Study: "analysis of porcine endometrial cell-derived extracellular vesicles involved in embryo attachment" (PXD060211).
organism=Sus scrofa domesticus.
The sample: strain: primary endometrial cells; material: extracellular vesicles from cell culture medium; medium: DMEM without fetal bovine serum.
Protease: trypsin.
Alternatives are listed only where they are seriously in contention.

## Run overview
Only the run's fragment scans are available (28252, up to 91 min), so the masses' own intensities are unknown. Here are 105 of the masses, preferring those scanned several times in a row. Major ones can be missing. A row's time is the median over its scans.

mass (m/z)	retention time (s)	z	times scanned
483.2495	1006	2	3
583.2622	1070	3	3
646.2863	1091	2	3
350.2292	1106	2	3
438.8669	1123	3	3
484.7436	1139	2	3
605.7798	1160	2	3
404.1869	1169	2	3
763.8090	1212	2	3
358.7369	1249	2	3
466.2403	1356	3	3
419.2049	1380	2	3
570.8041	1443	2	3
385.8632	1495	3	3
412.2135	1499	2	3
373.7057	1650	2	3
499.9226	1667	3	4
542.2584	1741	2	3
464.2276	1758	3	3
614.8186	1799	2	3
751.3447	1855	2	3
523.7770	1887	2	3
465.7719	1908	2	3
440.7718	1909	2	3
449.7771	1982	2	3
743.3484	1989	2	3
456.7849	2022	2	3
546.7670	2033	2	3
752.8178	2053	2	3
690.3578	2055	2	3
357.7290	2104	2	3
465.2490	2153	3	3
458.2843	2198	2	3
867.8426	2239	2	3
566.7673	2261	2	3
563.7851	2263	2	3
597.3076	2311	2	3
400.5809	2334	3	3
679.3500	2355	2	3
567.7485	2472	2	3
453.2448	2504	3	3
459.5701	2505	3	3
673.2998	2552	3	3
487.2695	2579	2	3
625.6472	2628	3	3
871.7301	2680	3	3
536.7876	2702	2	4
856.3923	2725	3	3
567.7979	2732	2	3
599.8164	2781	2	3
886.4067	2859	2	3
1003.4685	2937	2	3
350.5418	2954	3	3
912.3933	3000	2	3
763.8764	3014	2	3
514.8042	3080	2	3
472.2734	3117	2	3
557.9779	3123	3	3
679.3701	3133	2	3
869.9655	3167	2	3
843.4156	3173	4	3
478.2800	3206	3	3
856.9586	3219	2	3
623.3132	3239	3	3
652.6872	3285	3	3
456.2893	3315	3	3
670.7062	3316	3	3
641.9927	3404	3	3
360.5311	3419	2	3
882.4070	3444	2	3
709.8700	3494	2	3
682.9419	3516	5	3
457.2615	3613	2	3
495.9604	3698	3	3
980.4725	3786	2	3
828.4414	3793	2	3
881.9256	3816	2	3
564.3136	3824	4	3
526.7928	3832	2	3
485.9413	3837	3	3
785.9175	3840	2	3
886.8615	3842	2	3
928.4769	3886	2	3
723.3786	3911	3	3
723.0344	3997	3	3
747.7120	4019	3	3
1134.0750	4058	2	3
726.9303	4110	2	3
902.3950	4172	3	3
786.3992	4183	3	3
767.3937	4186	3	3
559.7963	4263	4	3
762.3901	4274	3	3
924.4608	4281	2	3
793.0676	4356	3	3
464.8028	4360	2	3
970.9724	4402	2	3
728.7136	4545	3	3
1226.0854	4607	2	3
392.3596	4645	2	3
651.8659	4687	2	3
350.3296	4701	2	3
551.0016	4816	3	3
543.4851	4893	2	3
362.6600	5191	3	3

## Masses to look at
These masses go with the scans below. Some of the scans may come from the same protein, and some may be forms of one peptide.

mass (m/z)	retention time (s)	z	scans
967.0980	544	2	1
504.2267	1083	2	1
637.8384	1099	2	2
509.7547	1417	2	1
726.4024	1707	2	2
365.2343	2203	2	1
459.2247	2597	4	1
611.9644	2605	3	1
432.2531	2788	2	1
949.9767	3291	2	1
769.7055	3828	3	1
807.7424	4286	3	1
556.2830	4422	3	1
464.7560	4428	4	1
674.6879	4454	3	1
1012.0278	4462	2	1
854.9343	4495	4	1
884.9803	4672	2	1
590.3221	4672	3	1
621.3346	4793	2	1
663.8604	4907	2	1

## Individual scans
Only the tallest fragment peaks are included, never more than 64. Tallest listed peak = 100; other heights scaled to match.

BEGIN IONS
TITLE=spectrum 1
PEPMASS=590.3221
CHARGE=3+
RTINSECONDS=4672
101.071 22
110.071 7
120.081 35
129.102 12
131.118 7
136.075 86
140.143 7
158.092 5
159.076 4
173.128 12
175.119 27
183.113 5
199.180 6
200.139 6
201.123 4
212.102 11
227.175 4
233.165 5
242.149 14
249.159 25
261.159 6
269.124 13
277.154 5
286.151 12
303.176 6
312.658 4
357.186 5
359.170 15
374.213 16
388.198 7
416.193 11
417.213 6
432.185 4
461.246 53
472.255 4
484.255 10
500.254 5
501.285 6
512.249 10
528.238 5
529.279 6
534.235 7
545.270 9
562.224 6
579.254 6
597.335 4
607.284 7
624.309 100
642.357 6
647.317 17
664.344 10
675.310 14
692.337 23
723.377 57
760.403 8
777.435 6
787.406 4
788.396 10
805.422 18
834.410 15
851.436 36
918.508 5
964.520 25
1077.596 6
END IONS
Annotation:
* 101.07 = imm. Q
* 120.08 = imm. F
* 136.08 = imm. Y
* 158.09 = y(1)-NH3
* 159.08 = internal SA
* 175.12 = y(1)
* 199.18 = internal IL-CO
* 212.10 = internal PN
* 227.18 = internal IL
* 233.17 = internal FI-CO
* 242.15 = internal LQ
* 249.16 = a(2)
* 261.16 = internal FI
* 269.12 = internal GPN
* 277.15 = b(2)
* 286.15 = y(2)-NH3
* 303.18 = y(2)
* 312.66 = y(5)++
* 357.19 = y(3)-NH3
* 359.17 = internal PNF
* 374.21 = y(3)
* 416.19 = internal GPNF
* 417.21 = y(7)-H2O++
* 432.19 = internal YGPN
* 461.25 = y(4)
* 472.26 = internal PNFI
* 545.27 = b(5)
* 607.28 = y(5)-NH3
* 624.31 = y(5)
* 664.34 = a(6)
* 675.31 = b(6)-NH3
* 692.34 = b(6)
* 723.38 = y(6)
* 787.41 = b(7)-H2O
* 788.40 = b(7)-NH3
* 805.42 = b(7)
* 834.41 = y(7)-NH3
* 851.44 = y(7)
* 918.51 = b(8)
* 964.52 = y(8)
* 1077.60 = y(9)
Possible identities:
1. LYGPNFILQVYSAQR (confidence 90%)

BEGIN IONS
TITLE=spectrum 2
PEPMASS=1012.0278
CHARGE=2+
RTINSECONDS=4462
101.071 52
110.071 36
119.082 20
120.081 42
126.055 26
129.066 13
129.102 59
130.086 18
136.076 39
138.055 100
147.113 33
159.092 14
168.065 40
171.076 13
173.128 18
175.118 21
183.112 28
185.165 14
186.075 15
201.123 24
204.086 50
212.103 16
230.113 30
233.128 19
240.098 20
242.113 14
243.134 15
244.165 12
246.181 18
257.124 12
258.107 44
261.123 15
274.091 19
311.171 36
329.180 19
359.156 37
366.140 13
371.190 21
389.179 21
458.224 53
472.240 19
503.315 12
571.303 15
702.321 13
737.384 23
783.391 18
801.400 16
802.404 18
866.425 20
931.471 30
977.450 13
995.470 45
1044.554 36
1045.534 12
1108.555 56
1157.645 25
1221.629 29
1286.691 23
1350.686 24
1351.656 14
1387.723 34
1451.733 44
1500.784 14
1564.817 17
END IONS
Annotation:
* 101.07 = imm. Q
* 129.10 = y(1)-H2O
* 130.09 = y(1)-NH3
* 147.11 = y(1)
* 173.13 = a(2)
* 183.11 = b(2)-H2O
* 201.12 = b(2)
* 246.18 = y(2)
* 311.17 = b(3)-H2O
* 329.18 = b(3)
* 359.16 = internal TQE
* 371.19 = internal QEL
* 458.22 = b(4)
* 472.24 = internal TQEL
* 503.32 = y(4)
* 571.30 = b(5)
* 737.38 = y(6)
* 783.39 = b(7)-H2O
* 801.40 = b(7)
* 802.40 = b(7) isotope
* 866.43 = y(7)
* 931.47 = y(8)-CH4SO
* 977.45 = y(8)-H2O
* 995.47 = y(8)
* 1044.55 = y(9)-CH4SO
* 1108.56 = y(9)
* 1157.65 = y(10)-CH4SO
* 1221.63 = y(10)
* 1350.69 = y(11)
* 1387.72 = y(12)-CH4SO
* 1451.73 = y(12)
* 1564.82 = y(13)
Possible identities:
1. VTQELTELIEESM(+15.99)KEVK picked at isotope +1 (confidence 99%)

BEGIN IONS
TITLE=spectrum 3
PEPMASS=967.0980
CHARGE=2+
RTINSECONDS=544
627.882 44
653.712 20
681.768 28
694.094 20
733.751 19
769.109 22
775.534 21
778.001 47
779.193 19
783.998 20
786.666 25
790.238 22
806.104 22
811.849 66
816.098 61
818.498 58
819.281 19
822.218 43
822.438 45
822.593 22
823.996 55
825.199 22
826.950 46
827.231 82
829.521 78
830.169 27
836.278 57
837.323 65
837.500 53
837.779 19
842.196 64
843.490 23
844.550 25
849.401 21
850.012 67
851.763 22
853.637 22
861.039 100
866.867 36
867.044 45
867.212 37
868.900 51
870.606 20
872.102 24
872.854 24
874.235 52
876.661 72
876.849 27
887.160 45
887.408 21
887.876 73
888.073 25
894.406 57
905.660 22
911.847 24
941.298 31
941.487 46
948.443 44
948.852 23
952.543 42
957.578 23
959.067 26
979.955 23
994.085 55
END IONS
Annotation: none
Possible identities: no peptide assigned

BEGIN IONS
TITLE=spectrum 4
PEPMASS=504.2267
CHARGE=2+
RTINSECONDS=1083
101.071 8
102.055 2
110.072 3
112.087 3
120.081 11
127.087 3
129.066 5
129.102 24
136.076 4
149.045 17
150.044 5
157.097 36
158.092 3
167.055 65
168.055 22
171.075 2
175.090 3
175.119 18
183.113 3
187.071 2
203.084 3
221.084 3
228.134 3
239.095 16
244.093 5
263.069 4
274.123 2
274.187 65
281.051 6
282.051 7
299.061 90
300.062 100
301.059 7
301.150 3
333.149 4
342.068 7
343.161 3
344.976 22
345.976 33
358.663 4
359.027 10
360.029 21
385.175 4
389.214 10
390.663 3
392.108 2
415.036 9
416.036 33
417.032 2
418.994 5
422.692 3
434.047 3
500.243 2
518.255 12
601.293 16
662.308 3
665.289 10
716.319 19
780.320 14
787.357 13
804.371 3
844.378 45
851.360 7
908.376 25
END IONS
Annotation:
* 102.06 = imm. E
* 112.09 = imm. R-NH3
* 129.10 = a(2)
* 157.10 = b(2)
* 158.09 = y(1)-NH3
* 175.12 = y(1)
* 228.13 = b(3)
* 244.09 = internal GAD
* 274.19 = y(2)
* 301.15 = y(5)-CH4SO++
* 333.15 = y(5)++
* 343.16 = b(4)
* 358.66 = y(6)-CH4SO++
* 389.21 = y(3)
* 390.66 = y(6)++
* 500.24 = y(4)-H2O
* 518.26 = y(4)
* 601.29 = y(5)-CH4SO
* 665.29 = y(5)
* 716.32 = y(6)-CH4SO
* 780.32 = y(6)
* 787.36 = y(7)-CH4SO
* 844.38 = y(8)-CH4SO
* 851.36 = y(7)
* 908.38 = y(8)
Possible identities:
1. VGADM(+15.99)EDVR (confidence 99%)

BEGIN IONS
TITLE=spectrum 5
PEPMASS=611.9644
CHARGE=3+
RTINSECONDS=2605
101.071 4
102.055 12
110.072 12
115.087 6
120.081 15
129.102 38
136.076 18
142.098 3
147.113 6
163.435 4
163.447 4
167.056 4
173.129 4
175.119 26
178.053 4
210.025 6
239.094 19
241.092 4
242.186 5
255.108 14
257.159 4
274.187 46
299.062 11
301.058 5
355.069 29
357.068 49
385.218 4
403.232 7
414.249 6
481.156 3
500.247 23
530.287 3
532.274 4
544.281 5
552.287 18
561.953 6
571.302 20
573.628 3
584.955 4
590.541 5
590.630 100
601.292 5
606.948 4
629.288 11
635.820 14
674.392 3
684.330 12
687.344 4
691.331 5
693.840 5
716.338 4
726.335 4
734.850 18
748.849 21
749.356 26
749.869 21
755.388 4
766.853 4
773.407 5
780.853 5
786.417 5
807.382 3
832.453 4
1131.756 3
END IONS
Annotation:
* 101.07 = imm. Q
* 102.06 = imm. E
* 175.12 = y(1)
* 255.11 = b(2)-NH3
* 257.16 = y(2)-NH3
* 274.19 = y(2)
* 385.22 = b(3)
* 403.23 = y(3)
* 500.25 = b(4)
* 532.27 = y(4)
* 590.63 = precursor-CH4SO+++
* 601.29 = a(5)
* 629.29 = b(5)
* 716.34 = b(11)++
* 773.41 = y(6)
* 780.85 = b(12)++
Possible identities:
1. DRLDEM(+15.99)REQLEEVR (confidence 99%)

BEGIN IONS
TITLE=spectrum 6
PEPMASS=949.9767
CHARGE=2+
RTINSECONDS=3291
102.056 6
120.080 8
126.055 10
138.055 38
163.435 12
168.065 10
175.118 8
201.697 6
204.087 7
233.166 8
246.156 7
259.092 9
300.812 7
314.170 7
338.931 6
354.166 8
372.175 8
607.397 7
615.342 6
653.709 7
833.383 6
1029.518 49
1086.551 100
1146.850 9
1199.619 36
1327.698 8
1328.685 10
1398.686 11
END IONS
Annotation:
* 102.06 = a(1)
* 175.12 = y(1)
* 246.16 = y(2)
* 259.09 = b(2)
* 314.17 = internal LEA
* 354.17 = b(3)-H2O
* 372.18 = b(3)
* 1029.52 = y(9)
* 1086.55 = y(10)
* 1327.70 = y(12)
Possible identities:
1. EELEAQLGPVTQETQAR (confidence 99%)

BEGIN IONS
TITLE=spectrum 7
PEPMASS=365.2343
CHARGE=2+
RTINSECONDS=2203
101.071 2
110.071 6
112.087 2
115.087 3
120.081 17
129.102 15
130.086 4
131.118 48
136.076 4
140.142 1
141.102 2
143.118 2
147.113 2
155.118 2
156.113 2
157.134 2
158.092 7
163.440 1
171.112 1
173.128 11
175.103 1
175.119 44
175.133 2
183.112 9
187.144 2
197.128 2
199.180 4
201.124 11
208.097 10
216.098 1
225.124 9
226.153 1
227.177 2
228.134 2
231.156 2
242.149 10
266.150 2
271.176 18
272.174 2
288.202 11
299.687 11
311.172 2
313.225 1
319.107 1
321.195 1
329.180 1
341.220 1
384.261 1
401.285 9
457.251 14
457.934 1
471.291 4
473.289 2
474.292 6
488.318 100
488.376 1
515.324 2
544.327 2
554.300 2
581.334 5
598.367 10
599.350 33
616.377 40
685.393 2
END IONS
Annotation:
* 112.09 = imm. R-NH3
* 143.12 = a(2)
* 158.09 = y(1)-NH3
* 171.11 = b(2)
* 173.13 = internal SI-CO
* 175.12 = y(1)
* 183.11 = internal SI-H2O
* 199.18 = internal IL-CO
* 201.12 = internal SI
* 216.10 = internal GAS
* 227.18 = internal IL
* 242.15 = b(3)
* 271.18 = y(2)-NH3
* 288.20 = y(2)
* 299.69 = y(6)-H2O++
* 311.17 = b(4)-H2O
* 329.18 = b(4)
* 384.26 = y(3)-NH3
* 401.29 = y(3)
* 471.29 = y(4)-NH3
* 488.32 = y(4)
* 598.37 = y(6)-H2O
* 599.35 = y(6)-NH3
* 616.38 = y(6)
Possible identities:
1. IGASILR (confidence 99%)

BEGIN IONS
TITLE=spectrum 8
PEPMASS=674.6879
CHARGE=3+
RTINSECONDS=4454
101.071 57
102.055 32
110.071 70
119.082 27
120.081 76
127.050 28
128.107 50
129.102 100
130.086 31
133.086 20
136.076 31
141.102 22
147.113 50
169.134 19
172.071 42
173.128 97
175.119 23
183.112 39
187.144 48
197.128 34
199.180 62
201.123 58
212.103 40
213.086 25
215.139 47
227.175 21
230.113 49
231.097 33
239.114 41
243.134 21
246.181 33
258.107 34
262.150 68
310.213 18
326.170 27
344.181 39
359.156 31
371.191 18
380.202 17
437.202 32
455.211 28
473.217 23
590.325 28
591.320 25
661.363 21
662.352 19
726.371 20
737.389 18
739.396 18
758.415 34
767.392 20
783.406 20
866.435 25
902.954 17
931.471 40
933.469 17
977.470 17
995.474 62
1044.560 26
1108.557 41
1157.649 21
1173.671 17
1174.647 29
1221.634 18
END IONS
Annotation:
* 101.07 = imm. Q
* 102.06 = imm. E
* 129.10 = y(1)-H2O
* 130.09 = y(1)-NH3
* 147.11 = y(1)
* 173.13 = a(2)
* 183.11 = b(2)-H2O
* 201.12 = b(2)
* 246.18 = y(2)
* 326.17 = internal ELT-H2O
* 344.18 = internal ELT
* 359.16 = internal TQE
* 371.19 = internal QEL
* 726.37 = y(12)++
* 737.39 = y(6)
* 866.44 = y(7)
* 902.95 = y(15)-NH3++
* 931.47 = y(8)-CH4SO
* 977.47 = y(8)-H2O
* 995.47 = y(8)
* 1044.56 = y(9)-CH4SO
* 1108.56 = y(9)
* 1157.65 = y(10)-CH4SO
* 1221.63 = y(10)
Possible identities:
1. VTQELTELIEESM(+15.99)KEVK (confidence 90%)

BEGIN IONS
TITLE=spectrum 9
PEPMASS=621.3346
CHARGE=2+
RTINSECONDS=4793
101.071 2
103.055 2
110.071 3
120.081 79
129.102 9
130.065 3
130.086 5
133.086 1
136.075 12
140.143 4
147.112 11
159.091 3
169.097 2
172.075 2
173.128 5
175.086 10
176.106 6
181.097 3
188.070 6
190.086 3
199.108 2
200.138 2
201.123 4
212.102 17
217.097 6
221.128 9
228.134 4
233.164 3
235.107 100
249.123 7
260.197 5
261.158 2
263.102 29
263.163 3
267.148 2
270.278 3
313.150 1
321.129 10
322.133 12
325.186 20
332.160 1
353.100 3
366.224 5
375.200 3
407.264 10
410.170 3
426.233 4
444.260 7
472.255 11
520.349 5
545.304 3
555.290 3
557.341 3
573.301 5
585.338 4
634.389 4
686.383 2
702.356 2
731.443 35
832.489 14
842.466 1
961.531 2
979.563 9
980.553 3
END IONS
Annotation:
* 120.08 = imm. F
* 129.10 = y(1)-H2O
* 130.09 = y(1)-NH3
* 147.11 = y(1)
* 181.10 = internal TP-H2O
* 199.11 = internal TP
* 200.14 = internal NL-CO
* 212.10 = internal PN
* 221.13 = internal FT-CO
* 228.13 = internal NL
* 233.16 = internal LF-CO
* 235.11 = a(2)
* 249.12 = internal FT
* 260.20 = y(2)
* 261.16 = internal LF
* 263.10 = b(2)
* 313.15 = internal TPN
* 325.19 = internal PNL
* 366.22 = y(6)++
* 375.20 = internal NLF
* 407.26 = y(3)
* 410.17 = b(3)
* 426.23 = internal TPNL
* 472.26 = internal PNLF
* 520.35 = y(4)
* 585.34 = internal PNLFL
* 634.39 = y(5)
* 731.44 = y(6)
* 832.49 = y(7)
* 979.56 = y(8)
Possible identities:
1. DFFTPNLFLK (confidence 99%)

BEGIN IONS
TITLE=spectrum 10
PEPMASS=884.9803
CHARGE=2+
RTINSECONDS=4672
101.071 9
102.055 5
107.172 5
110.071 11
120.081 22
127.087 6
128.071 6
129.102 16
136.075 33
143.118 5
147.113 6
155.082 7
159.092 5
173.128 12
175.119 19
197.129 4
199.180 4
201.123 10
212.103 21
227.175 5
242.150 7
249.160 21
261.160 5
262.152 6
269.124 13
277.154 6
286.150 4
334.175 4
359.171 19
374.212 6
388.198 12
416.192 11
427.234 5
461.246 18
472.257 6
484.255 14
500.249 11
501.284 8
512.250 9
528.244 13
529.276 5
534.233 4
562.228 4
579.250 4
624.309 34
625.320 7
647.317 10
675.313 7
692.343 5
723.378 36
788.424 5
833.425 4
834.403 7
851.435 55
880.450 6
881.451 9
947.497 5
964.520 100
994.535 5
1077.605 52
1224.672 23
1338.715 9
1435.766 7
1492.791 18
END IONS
Same neutral mass as scan 1, in a different charge state and at about the same time. Shared peaks include scan 1's y(1), y(3), y(4), y(5), y(6), y(7), y(8) and y(9).
Annotation:
* 101.07 = imm. Q
* 120.08 = imm. F
* 127.09 = internal GP-CO
* 136.08 = imm. Y
* 155.08 = internal GP
* 175.12 = y(1)
* 199.18 = internal IL-CO
* 212.10 = internal PN
* 227.18 = internal IL
* 242.15 = internal LQ
* 249.16 = a(2)
* 261.16 = internal FI
* 269.12 = internal GPN
* 277.15 = b(2)
* 286.15 = y(2)-NH3
* 334.18 = b(3)
* 359.17 = internal PNF
* 374.21 = y(3)
* 416.19 = internal GPNF
* 461.25 = y(4)
* 472.26 = internal PNFI
* 528.24 = b(5)-NH3
* 624.31 = y(5)
* 675.31 = b(6)-NH3
* 692.34 = b(6)
* 723.38 = y(6)
* 833.43 = y(7)-H2O
* 834.40 = y(7)-NH3
* 851.44 = y(7)
* 947.50 = y(8)-NH3
* 964.52 = y(8)
* 1077.61 = y(9)
* 1224.67 = y(10)
* 1338.72 = y(11)
* 1435.77 = y(12)
* 1492.79 = y(13)
Possible identities:
1. LYGPNFILQVYSAQR (confidence 90%)

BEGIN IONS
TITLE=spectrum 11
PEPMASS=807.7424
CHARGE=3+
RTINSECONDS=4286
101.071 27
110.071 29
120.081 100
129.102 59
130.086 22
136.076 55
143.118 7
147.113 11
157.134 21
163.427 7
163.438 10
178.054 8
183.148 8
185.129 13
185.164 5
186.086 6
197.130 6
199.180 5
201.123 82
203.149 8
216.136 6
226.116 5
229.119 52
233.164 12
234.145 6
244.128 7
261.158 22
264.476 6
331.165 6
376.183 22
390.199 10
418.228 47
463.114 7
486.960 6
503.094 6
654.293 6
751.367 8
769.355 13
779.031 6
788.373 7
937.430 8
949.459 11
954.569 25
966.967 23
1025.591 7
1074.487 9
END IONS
Annotation:
* 101.07 = imm. Q
* 110.07 = imm. H
* 120.08 = imm. F
* 129.10 = y(1)-H2O
* 130.09 = y(1)-NH3
* 147.11 = y(1)
* 201.12 = a(2)
* 216.14 = y(2)-H2O
* 229.12 = b(2)
* 233.16 = internal IF-CO
* 234.15 = y(2)
* 261.16 = internal IF
* 376.18 = b(3)
* 418.23 = y(4)
* 751.37 = b(6)
* 949.46 = y(9)
* 966.97 = y(18)++
Possible identities:
1. DIFIFDGAQHISKPSEAFPSSK (confidence 90%)

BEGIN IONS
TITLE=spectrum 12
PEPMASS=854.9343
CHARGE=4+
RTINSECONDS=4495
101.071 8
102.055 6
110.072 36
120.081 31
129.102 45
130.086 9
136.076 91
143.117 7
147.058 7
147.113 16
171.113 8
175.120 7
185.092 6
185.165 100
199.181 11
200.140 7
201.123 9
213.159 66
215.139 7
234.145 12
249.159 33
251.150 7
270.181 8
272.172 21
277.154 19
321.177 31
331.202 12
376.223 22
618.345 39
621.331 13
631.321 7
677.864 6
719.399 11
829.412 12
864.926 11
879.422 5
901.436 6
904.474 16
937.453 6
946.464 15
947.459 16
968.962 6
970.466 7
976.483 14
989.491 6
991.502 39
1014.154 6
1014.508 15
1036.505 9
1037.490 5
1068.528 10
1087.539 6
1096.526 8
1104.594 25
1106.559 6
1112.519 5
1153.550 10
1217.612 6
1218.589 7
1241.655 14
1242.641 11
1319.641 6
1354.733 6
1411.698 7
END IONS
Annotation:
* 101.07 = imm. Q
* 102.06 = imm. E
* 110.07 = imm. H
* 120.08 = imm. F
* 129.10 = y(1)-H2O
* 130.09 = y(1)-NH3
* 136.08 = imm. Y
* 143.12 = internal GI-CO
* 147.11 = y(1)
* 171.11 = internal GI
* 185.09 = internal PS
* 185.17 = a(2)
* 201.12 = internal LS
* 213.16 = b(2)
* 234.15 = y(2)
* 249.16 = internal LY-CO
* 251.15 = internal LH
* 277.15 = internal LY
* 321.18 = y(3)
* 376.22 = b(3)
* 618.35 = y(6)
* 621.33 = y(12)++
* 631.32 = y(17)+++
* 677.86 = y(13)++
* 719.40 = y(7)
* 829.41 = y(15)++
* 864.93 = y(16)++
* 879.42 = y(24)+++
* 904.47 = y(9)
* 937.45 = y(17)-H2O++
* 946.46 = y(17)++
* 947.46 = y(26)+++
* 976.48 = y(27)+++
* 991.50 = y(10)
* 1014.15 = y(28)+++
* 1068.53 = y(29)+++
* 1087.54 = y(20)-NH3++
* 1104.59 = y(11)
* 1153.55 = y(21)++
* 1217.61 = y(22)++
* 1241.66 = y(12)
* 1354.73 = y(13)
* 1411.70 = b(13)
Possible identities:
1. VLYLSGFTTKDEGIYAC[+71.0371]ELHLSGQTPSISSK picked at isotope +1 (confidence 90%)

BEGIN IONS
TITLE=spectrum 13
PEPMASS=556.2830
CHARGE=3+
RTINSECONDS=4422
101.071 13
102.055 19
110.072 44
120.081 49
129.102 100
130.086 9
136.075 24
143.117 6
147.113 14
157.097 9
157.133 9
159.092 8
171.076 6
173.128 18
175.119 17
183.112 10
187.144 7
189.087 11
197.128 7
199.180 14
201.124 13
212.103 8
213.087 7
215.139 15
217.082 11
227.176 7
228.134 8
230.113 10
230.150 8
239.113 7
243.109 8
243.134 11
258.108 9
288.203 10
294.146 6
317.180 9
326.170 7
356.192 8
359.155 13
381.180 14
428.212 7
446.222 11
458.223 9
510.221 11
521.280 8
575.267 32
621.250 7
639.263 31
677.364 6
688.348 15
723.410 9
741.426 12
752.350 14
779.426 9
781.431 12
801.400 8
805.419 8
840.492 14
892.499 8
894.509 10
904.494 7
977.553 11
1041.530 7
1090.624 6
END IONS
Annotation:
* 101.07 = imm. Q
* 102.06 = imm. E
* 129.10 = y(1)-H2O
* 130.09 = y(1)-NH3
* 147.11 = y(1)
* 173.13 = a(2)
* 183.11 = b(2)-H2O
* 201.12 = b(2)
* 230.15 = y(2)-CH4SO
* 294.15 = y(2)
* 317.18 = y(3)-CH4SO
* 381.18 = y(3)
* 446.22 = y(4)-CH4SO
* 458.22 = b(4)
* 510.22 = y(4)
* 575.27 = y(5)-CH4SO
* 621.25 = y(5)-H2O
* 639.26 = y(5)
* 688.35 = y(6)-CH4SO
* 752.35 = y(6)
* 801.40 = b(7)
Possible identities:
1. VTQELTELIEESM(+15.99)K picked at isotope +1 (confidence 99%)

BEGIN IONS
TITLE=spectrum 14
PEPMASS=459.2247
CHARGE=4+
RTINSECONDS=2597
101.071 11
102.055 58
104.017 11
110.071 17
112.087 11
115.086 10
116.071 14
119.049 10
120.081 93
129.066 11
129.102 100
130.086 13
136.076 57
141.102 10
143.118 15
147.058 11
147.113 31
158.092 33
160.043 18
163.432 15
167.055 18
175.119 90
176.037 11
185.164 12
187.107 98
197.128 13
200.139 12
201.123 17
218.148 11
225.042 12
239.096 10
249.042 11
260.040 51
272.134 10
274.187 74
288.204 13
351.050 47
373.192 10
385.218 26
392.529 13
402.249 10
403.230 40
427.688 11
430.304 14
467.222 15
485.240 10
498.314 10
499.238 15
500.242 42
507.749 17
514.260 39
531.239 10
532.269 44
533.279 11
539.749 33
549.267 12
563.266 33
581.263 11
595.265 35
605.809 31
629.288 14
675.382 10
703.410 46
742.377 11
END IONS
The same neutral mass as scan 5, in a different charge state and at about the same time. Shared peaks include that scan's b(3), b(4), b(5), y(1), y(2), y(3) and y(4).
Annotation:
* 101.07 = imm. Q
* 102.06 = imm. E
* 112.09 = imm. R-NH3
* 158.09 = y(1)-NH3
* 175.12 = y(1)
* 272.13 = b(2)
* 274.19 = y(2)
* 385.22 = b(3)
* 403.23 = y(3)
* 500.24 = b(4)
* 514.26 = y(4)-H2O
* 531.24 = b(8)++
* 532.27 = y(4)
* 595.27 = b(9)++
* 629.29 = b(5)
Possible identities:
1. DRLDEM(+15.99)REQLEEVR (confidence 99%)

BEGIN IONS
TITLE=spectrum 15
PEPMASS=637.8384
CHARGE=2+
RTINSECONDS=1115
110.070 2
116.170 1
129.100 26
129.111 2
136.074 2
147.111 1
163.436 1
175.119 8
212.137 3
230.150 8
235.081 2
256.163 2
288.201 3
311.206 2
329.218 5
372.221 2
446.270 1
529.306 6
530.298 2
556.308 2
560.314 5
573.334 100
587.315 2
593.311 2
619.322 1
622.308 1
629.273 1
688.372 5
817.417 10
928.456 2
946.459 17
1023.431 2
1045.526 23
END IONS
Annotation:
* 175.12 = y(1)
* 212.14 = b(2)-H2O
* 230.15 = b(2)
* 288.20 = y(2)
* 311.21 = b(3)-H2O
* 329.22 = b(3)
* 560.31 = y(5)
* 688.37 = y(6)
* 817.42 = y(7)
* 946.46 = y(8)
* 1045.53 = y(9)
Possible identities:
1. TKVEEQGSQLR (confidence 99%)

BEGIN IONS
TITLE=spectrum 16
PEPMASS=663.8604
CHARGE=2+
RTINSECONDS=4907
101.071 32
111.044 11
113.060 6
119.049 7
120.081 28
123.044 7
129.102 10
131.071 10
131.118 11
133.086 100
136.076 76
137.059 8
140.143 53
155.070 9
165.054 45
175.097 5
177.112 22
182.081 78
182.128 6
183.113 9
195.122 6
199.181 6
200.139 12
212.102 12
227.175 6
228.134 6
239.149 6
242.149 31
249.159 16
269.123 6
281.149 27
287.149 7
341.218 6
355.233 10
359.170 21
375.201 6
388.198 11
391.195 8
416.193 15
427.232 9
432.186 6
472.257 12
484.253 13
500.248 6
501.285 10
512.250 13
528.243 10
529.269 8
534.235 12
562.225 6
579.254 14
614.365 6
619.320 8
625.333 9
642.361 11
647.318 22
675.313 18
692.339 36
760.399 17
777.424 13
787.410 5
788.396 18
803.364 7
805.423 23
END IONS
Annotation:
* 101.07 = imm. Q
* 120.08 = imm. F
* 136.08 = imm. Y
* 182.08 = y(1)
* 249.16 = a(2)
* 269.12 = internal GPN
* 281.15 = y(2)
* 341.22 = internal LQV
* 355.23 = internal ILQ
* 359.17 = internal PNF
* 375.20 = internal NFI
* 391.20 = y(3)-H2O
* 416.19 = internal GPNF
* 432.19 = internal YGPN
* 472.26 = internal PNFI
* 528.24 = b(5)-NH3
* 675.31 = b(6)-NH3
* 692.34 = b(6)
* 777.42 = a(7)
* 787.41 = b(7)-H2O
* 788.40 = b(7)-NH3
* 805.42 = b(7)
Possible identities:
1. LYGPNFILQVY (confidence 85%)

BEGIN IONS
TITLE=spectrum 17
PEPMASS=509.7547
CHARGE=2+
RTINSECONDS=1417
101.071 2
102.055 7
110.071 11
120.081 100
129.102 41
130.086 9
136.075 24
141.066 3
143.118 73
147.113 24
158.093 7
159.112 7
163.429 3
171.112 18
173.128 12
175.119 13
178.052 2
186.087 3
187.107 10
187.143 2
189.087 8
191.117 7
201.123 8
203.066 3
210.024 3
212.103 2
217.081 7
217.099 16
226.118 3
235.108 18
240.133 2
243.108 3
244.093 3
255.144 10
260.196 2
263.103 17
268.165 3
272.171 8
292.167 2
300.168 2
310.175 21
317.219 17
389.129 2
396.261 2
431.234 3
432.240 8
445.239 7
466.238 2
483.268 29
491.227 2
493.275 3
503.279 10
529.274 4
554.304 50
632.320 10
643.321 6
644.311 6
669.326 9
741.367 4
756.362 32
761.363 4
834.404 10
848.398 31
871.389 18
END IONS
Annotation:
* 102.06 = imm. E
* 129.10 = y(1)-H2O
* 130.09 = y(1)-NH3
* 143.12 = a(2)
* 147.11 = y(1)
* 171.11 = b(2)
* 240.13 = b(3)-H2O
* 244.09 = internal ADG
* 260.20 = y(2)
* 317.22 = y(3)
* 432.24 = y(4)
* 503.28 = y(5)
* 632.32 = y(6)
* 761.36 = y(7)
* 848.40 = y(8)
Possible identities:
1. AVSEEADGLK (confidence 99%)
Probably co-isolated: FDSDAPNPR (2+, m/z 509.73): y(1) 175.12, b(2) 263.10, y(2) 272.17, y(4) 483.27, y(5) 554.30, y(6) 669.33, y(7) 756.36, y(8) 871.39

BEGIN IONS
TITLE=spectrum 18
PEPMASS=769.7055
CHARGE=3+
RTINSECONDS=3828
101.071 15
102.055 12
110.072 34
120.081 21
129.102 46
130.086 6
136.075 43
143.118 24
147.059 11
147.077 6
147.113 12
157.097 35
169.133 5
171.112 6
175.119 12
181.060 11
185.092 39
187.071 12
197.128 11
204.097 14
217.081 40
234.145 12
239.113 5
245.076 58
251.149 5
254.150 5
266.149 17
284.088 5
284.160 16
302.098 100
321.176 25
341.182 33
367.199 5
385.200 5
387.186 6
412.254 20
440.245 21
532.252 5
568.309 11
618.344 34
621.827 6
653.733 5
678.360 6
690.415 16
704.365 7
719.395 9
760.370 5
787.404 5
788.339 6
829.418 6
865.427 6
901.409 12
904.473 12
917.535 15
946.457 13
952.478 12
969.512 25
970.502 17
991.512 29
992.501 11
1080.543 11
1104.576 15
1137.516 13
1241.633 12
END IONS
Annotation:
* 101.07 = imm. Q
* 102.06 = imm. E
* 110.07 = imm. H
* 129.10 = y(1)-H2O
* 130.09 = y(1)-NH3
* 136.08 = imm. Y
* 143.12 = internal GI-CO
* 147.11 = y(1)
* 157.10 = internal PS-CO
* 171.11 = internal GI
* 185.09 = internal PS
* 187.07 = internal EG
* 217.08 = a(2)
* 234.15 = y(2)
* 245.08 = b(2)
* 251.15 = internal LH
* 284.09 = b(3)-H2O
* 302.10 = b(3)
* 321.18 = y(3)
* 618.34 = y(6)
* 719.40 = y(7)
* 829.42 = y(15)++
* 904.47 = y(9)
* 946.46 = y(17)++
* 991.51 = y(10)
* 1104.58 = y(11)
* 1241.63 = y(12)
Possible identities:
1. DEGIYAC[+71.0371]ELHLSGQTPSISSK picked at isotope +1 (confidence 90%)

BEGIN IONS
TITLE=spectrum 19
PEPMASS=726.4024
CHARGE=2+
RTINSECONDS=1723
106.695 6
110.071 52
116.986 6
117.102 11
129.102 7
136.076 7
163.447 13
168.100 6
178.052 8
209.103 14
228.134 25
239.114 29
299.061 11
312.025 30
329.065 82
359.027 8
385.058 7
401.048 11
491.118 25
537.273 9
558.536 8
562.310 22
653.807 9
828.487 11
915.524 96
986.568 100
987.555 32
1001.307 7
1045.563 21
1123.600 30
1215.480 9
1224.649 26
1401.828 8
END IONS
Annotation:
* 110.07 = imm. H
* 209.10 = internal HA
* 228.13 = b(2)
* 239.11 = internal TH
* 537.27 = b(5)
* 562.31 = y(11)++
* 828.49 = y(8)
* 915.52 = y(9)
* 986.57 = y(10)
* 1123.60 = y(11)
* 1224.65 = y(12)
Possible identities:
1. VQTHASTPAVVVSR (confidence 90%)

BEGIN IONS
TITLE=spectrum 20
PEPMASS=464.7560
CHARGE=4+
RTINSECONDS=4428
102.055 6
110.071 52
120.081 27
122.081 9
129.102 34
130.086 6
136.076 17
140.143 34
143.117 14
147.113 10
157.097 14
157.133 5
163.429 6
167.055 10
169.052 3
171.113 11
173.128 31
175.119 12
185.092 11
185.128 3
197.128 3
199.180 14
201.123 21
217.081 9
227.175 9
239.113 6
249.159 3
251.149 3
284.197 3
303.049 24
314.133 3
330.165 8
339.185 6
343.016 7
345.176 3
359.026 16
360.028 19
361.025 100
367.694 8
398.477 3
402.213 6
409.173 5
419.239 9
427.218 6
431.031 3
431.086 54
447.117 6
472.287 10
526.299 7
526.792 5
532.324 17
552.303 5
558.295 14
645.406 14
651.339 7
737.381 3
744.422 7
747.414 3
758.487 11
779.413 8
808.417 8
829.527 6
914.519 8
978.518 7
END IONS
Annotation:
* 102.06 = imm. E
* 110.07 = imm. H
* 129.10 = y(1)-H2O
* 130.09 = y(1)-NH3
* 147.11 = y(1)
* 173.13 = a(2)
* 201.12 = b(2)
* 314.13 = internal PSE
* 330.17 = internal SEL
* 345.18 = y(3)-CH4SO
* 409.17 = y(3)
* 427.22 = internal PSEL
* 526.30 = y(10)-CH4SO++
* 552.30 = y(15)+++
* 558.30 = y(10)++
* 737.38 = y(6)
* 744.42 = y(7)-CH4SO
* 747.41 = y(14)-CH4SO++
* 779.41 = y(14)++
* 808.42 = y(7)
* 914.52 = y(9)-CH4SO
* 978.52 = y(9)
Possible identities:
1. ISPSELLHGIASLKM(+15.99)DK picked at isotope +1 (confidence 95%)

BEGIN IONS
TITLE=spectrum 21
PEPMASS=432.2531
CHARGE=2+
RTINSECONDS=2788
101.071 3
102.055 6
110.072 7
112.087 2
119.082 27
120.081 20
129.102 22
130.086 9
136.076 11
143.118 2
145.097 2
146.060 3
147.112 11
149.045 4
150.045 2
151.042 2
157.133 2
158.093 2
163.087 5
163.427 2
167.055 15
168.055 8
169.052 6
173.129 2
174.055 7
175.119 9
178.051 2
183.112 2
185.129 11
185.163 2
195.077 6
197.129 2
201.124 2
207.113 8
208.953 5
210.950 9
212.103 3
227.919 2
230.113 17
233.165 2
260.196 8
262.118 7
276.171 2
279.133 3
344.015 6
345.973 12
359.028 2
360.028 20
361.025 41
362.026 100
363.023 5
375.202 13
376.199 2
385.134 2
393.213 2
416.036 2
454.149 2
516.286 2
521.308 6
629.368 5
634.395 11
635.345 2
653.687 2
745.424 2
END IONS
Annotation:
* 101.07 = imm. Q
* 120.08 = imm. F
* 129.10 = y(1)-H2O
* 130.09 = y(1)-NH3
* 147.11 = y(1)
* 212.10 = b(2)-H2O
* 230.11 = b(2)
* 260.20 = y(2)
* 521.31 = y(4)
* 634.40 = y(5)
* 745.42 = y(6)-NH3
Possible identities:
1. TQIFNLK (confidence 90%)

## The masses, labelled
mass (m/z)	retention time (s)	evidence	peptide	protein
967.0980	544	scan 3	no label	-
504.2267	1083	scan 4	VGADM(+15.99)EDVR	APOE
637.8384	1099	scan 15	TKVEEQGSQLR	APOE
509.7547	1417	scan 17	AVSEEADGLK	PPID
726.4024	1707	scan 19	VQTHASTPAVVVSR	TMPRSS2
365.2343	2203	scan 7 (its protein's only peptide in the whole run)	IGASILR	Olfactory receptor (A0A8D1W9U9) (rests on one peptide)
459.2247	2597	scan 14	DRLDEM(+15.99)REQLEEVR	a variant or close relative of APOE
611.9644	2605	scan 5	DRLDEM(+15.99)REQLEEVR	a variant or close relative of APOE
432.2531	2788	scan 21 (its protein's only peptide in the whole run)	TQIFNLK	Glutamate ionotropic receptor AMPA type subunit 4 (A0A8D0Q0I8) (rests on one peptide)
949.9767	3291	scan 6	EELEAQLGPVTQETQAR	APOE
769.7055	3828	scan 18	DEGIYAC[+71.0371]ELHLSGQTPSISSK picked at isotope +1	THY1
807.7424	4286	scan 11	DIFIFDGAQHISKPSEAFPSSK	CD47
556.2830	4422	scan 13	VTQELTELIEESM(+15.99)K picked at isotope +1	APOE
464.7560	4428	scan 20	ISPSELLHGIASLKM(+15.99)DK picked at isotope +1	CD47
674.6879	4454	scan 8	VTQELTELIEESM(+15.99)KEVK	APOE
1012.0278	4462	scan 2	VTQELTELIEESM(+15.99)KEVK picked at isotope +1	APOE
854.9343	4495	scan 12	VLYLSGFTTKDEGIYAC[+71.0371]ELHLSGQTPSISSK picked at isotope +1	THY1
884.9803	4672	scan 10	LYGPNFILQVYSAQR	TMPRSS2
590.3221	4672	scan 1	LYGPNFILQVYSAQR	TMPRSS2
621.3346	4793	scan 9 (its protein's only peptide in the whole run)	DFFTPNLFLK	Uroplakin-1b (A0A4X1T2L8) (rests on one peptide)
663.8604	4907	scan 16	LYGPNFILQVY	TMPRSS2

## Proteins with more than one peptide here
- Scans 1, 10, 16 and 19: 3 peptides of Transmembrane protease serine 2 (TMPRSS2, A0A8D1IEY6). These scans cover residues 165-178 and 263-277 of its 605 residues.
- Scans 2, 4, 5, 6, 8, 13, 14 and 15: 6 peptides of Apolipoprotein E (APOE, P18650) or of its close relatives.
- Scans 11 and 20: 2 peptides of Leukocyte surface antigen CD47 (CD47, Q9GKE8). These scans cover residues 64-102 of its 303 residues.
- Scans 12 and 18: 2 peptides of Thy-1 membrane glycoprotein (THY1, A0A287B2P9). These scans cover residues 88-118 of its 280 residues.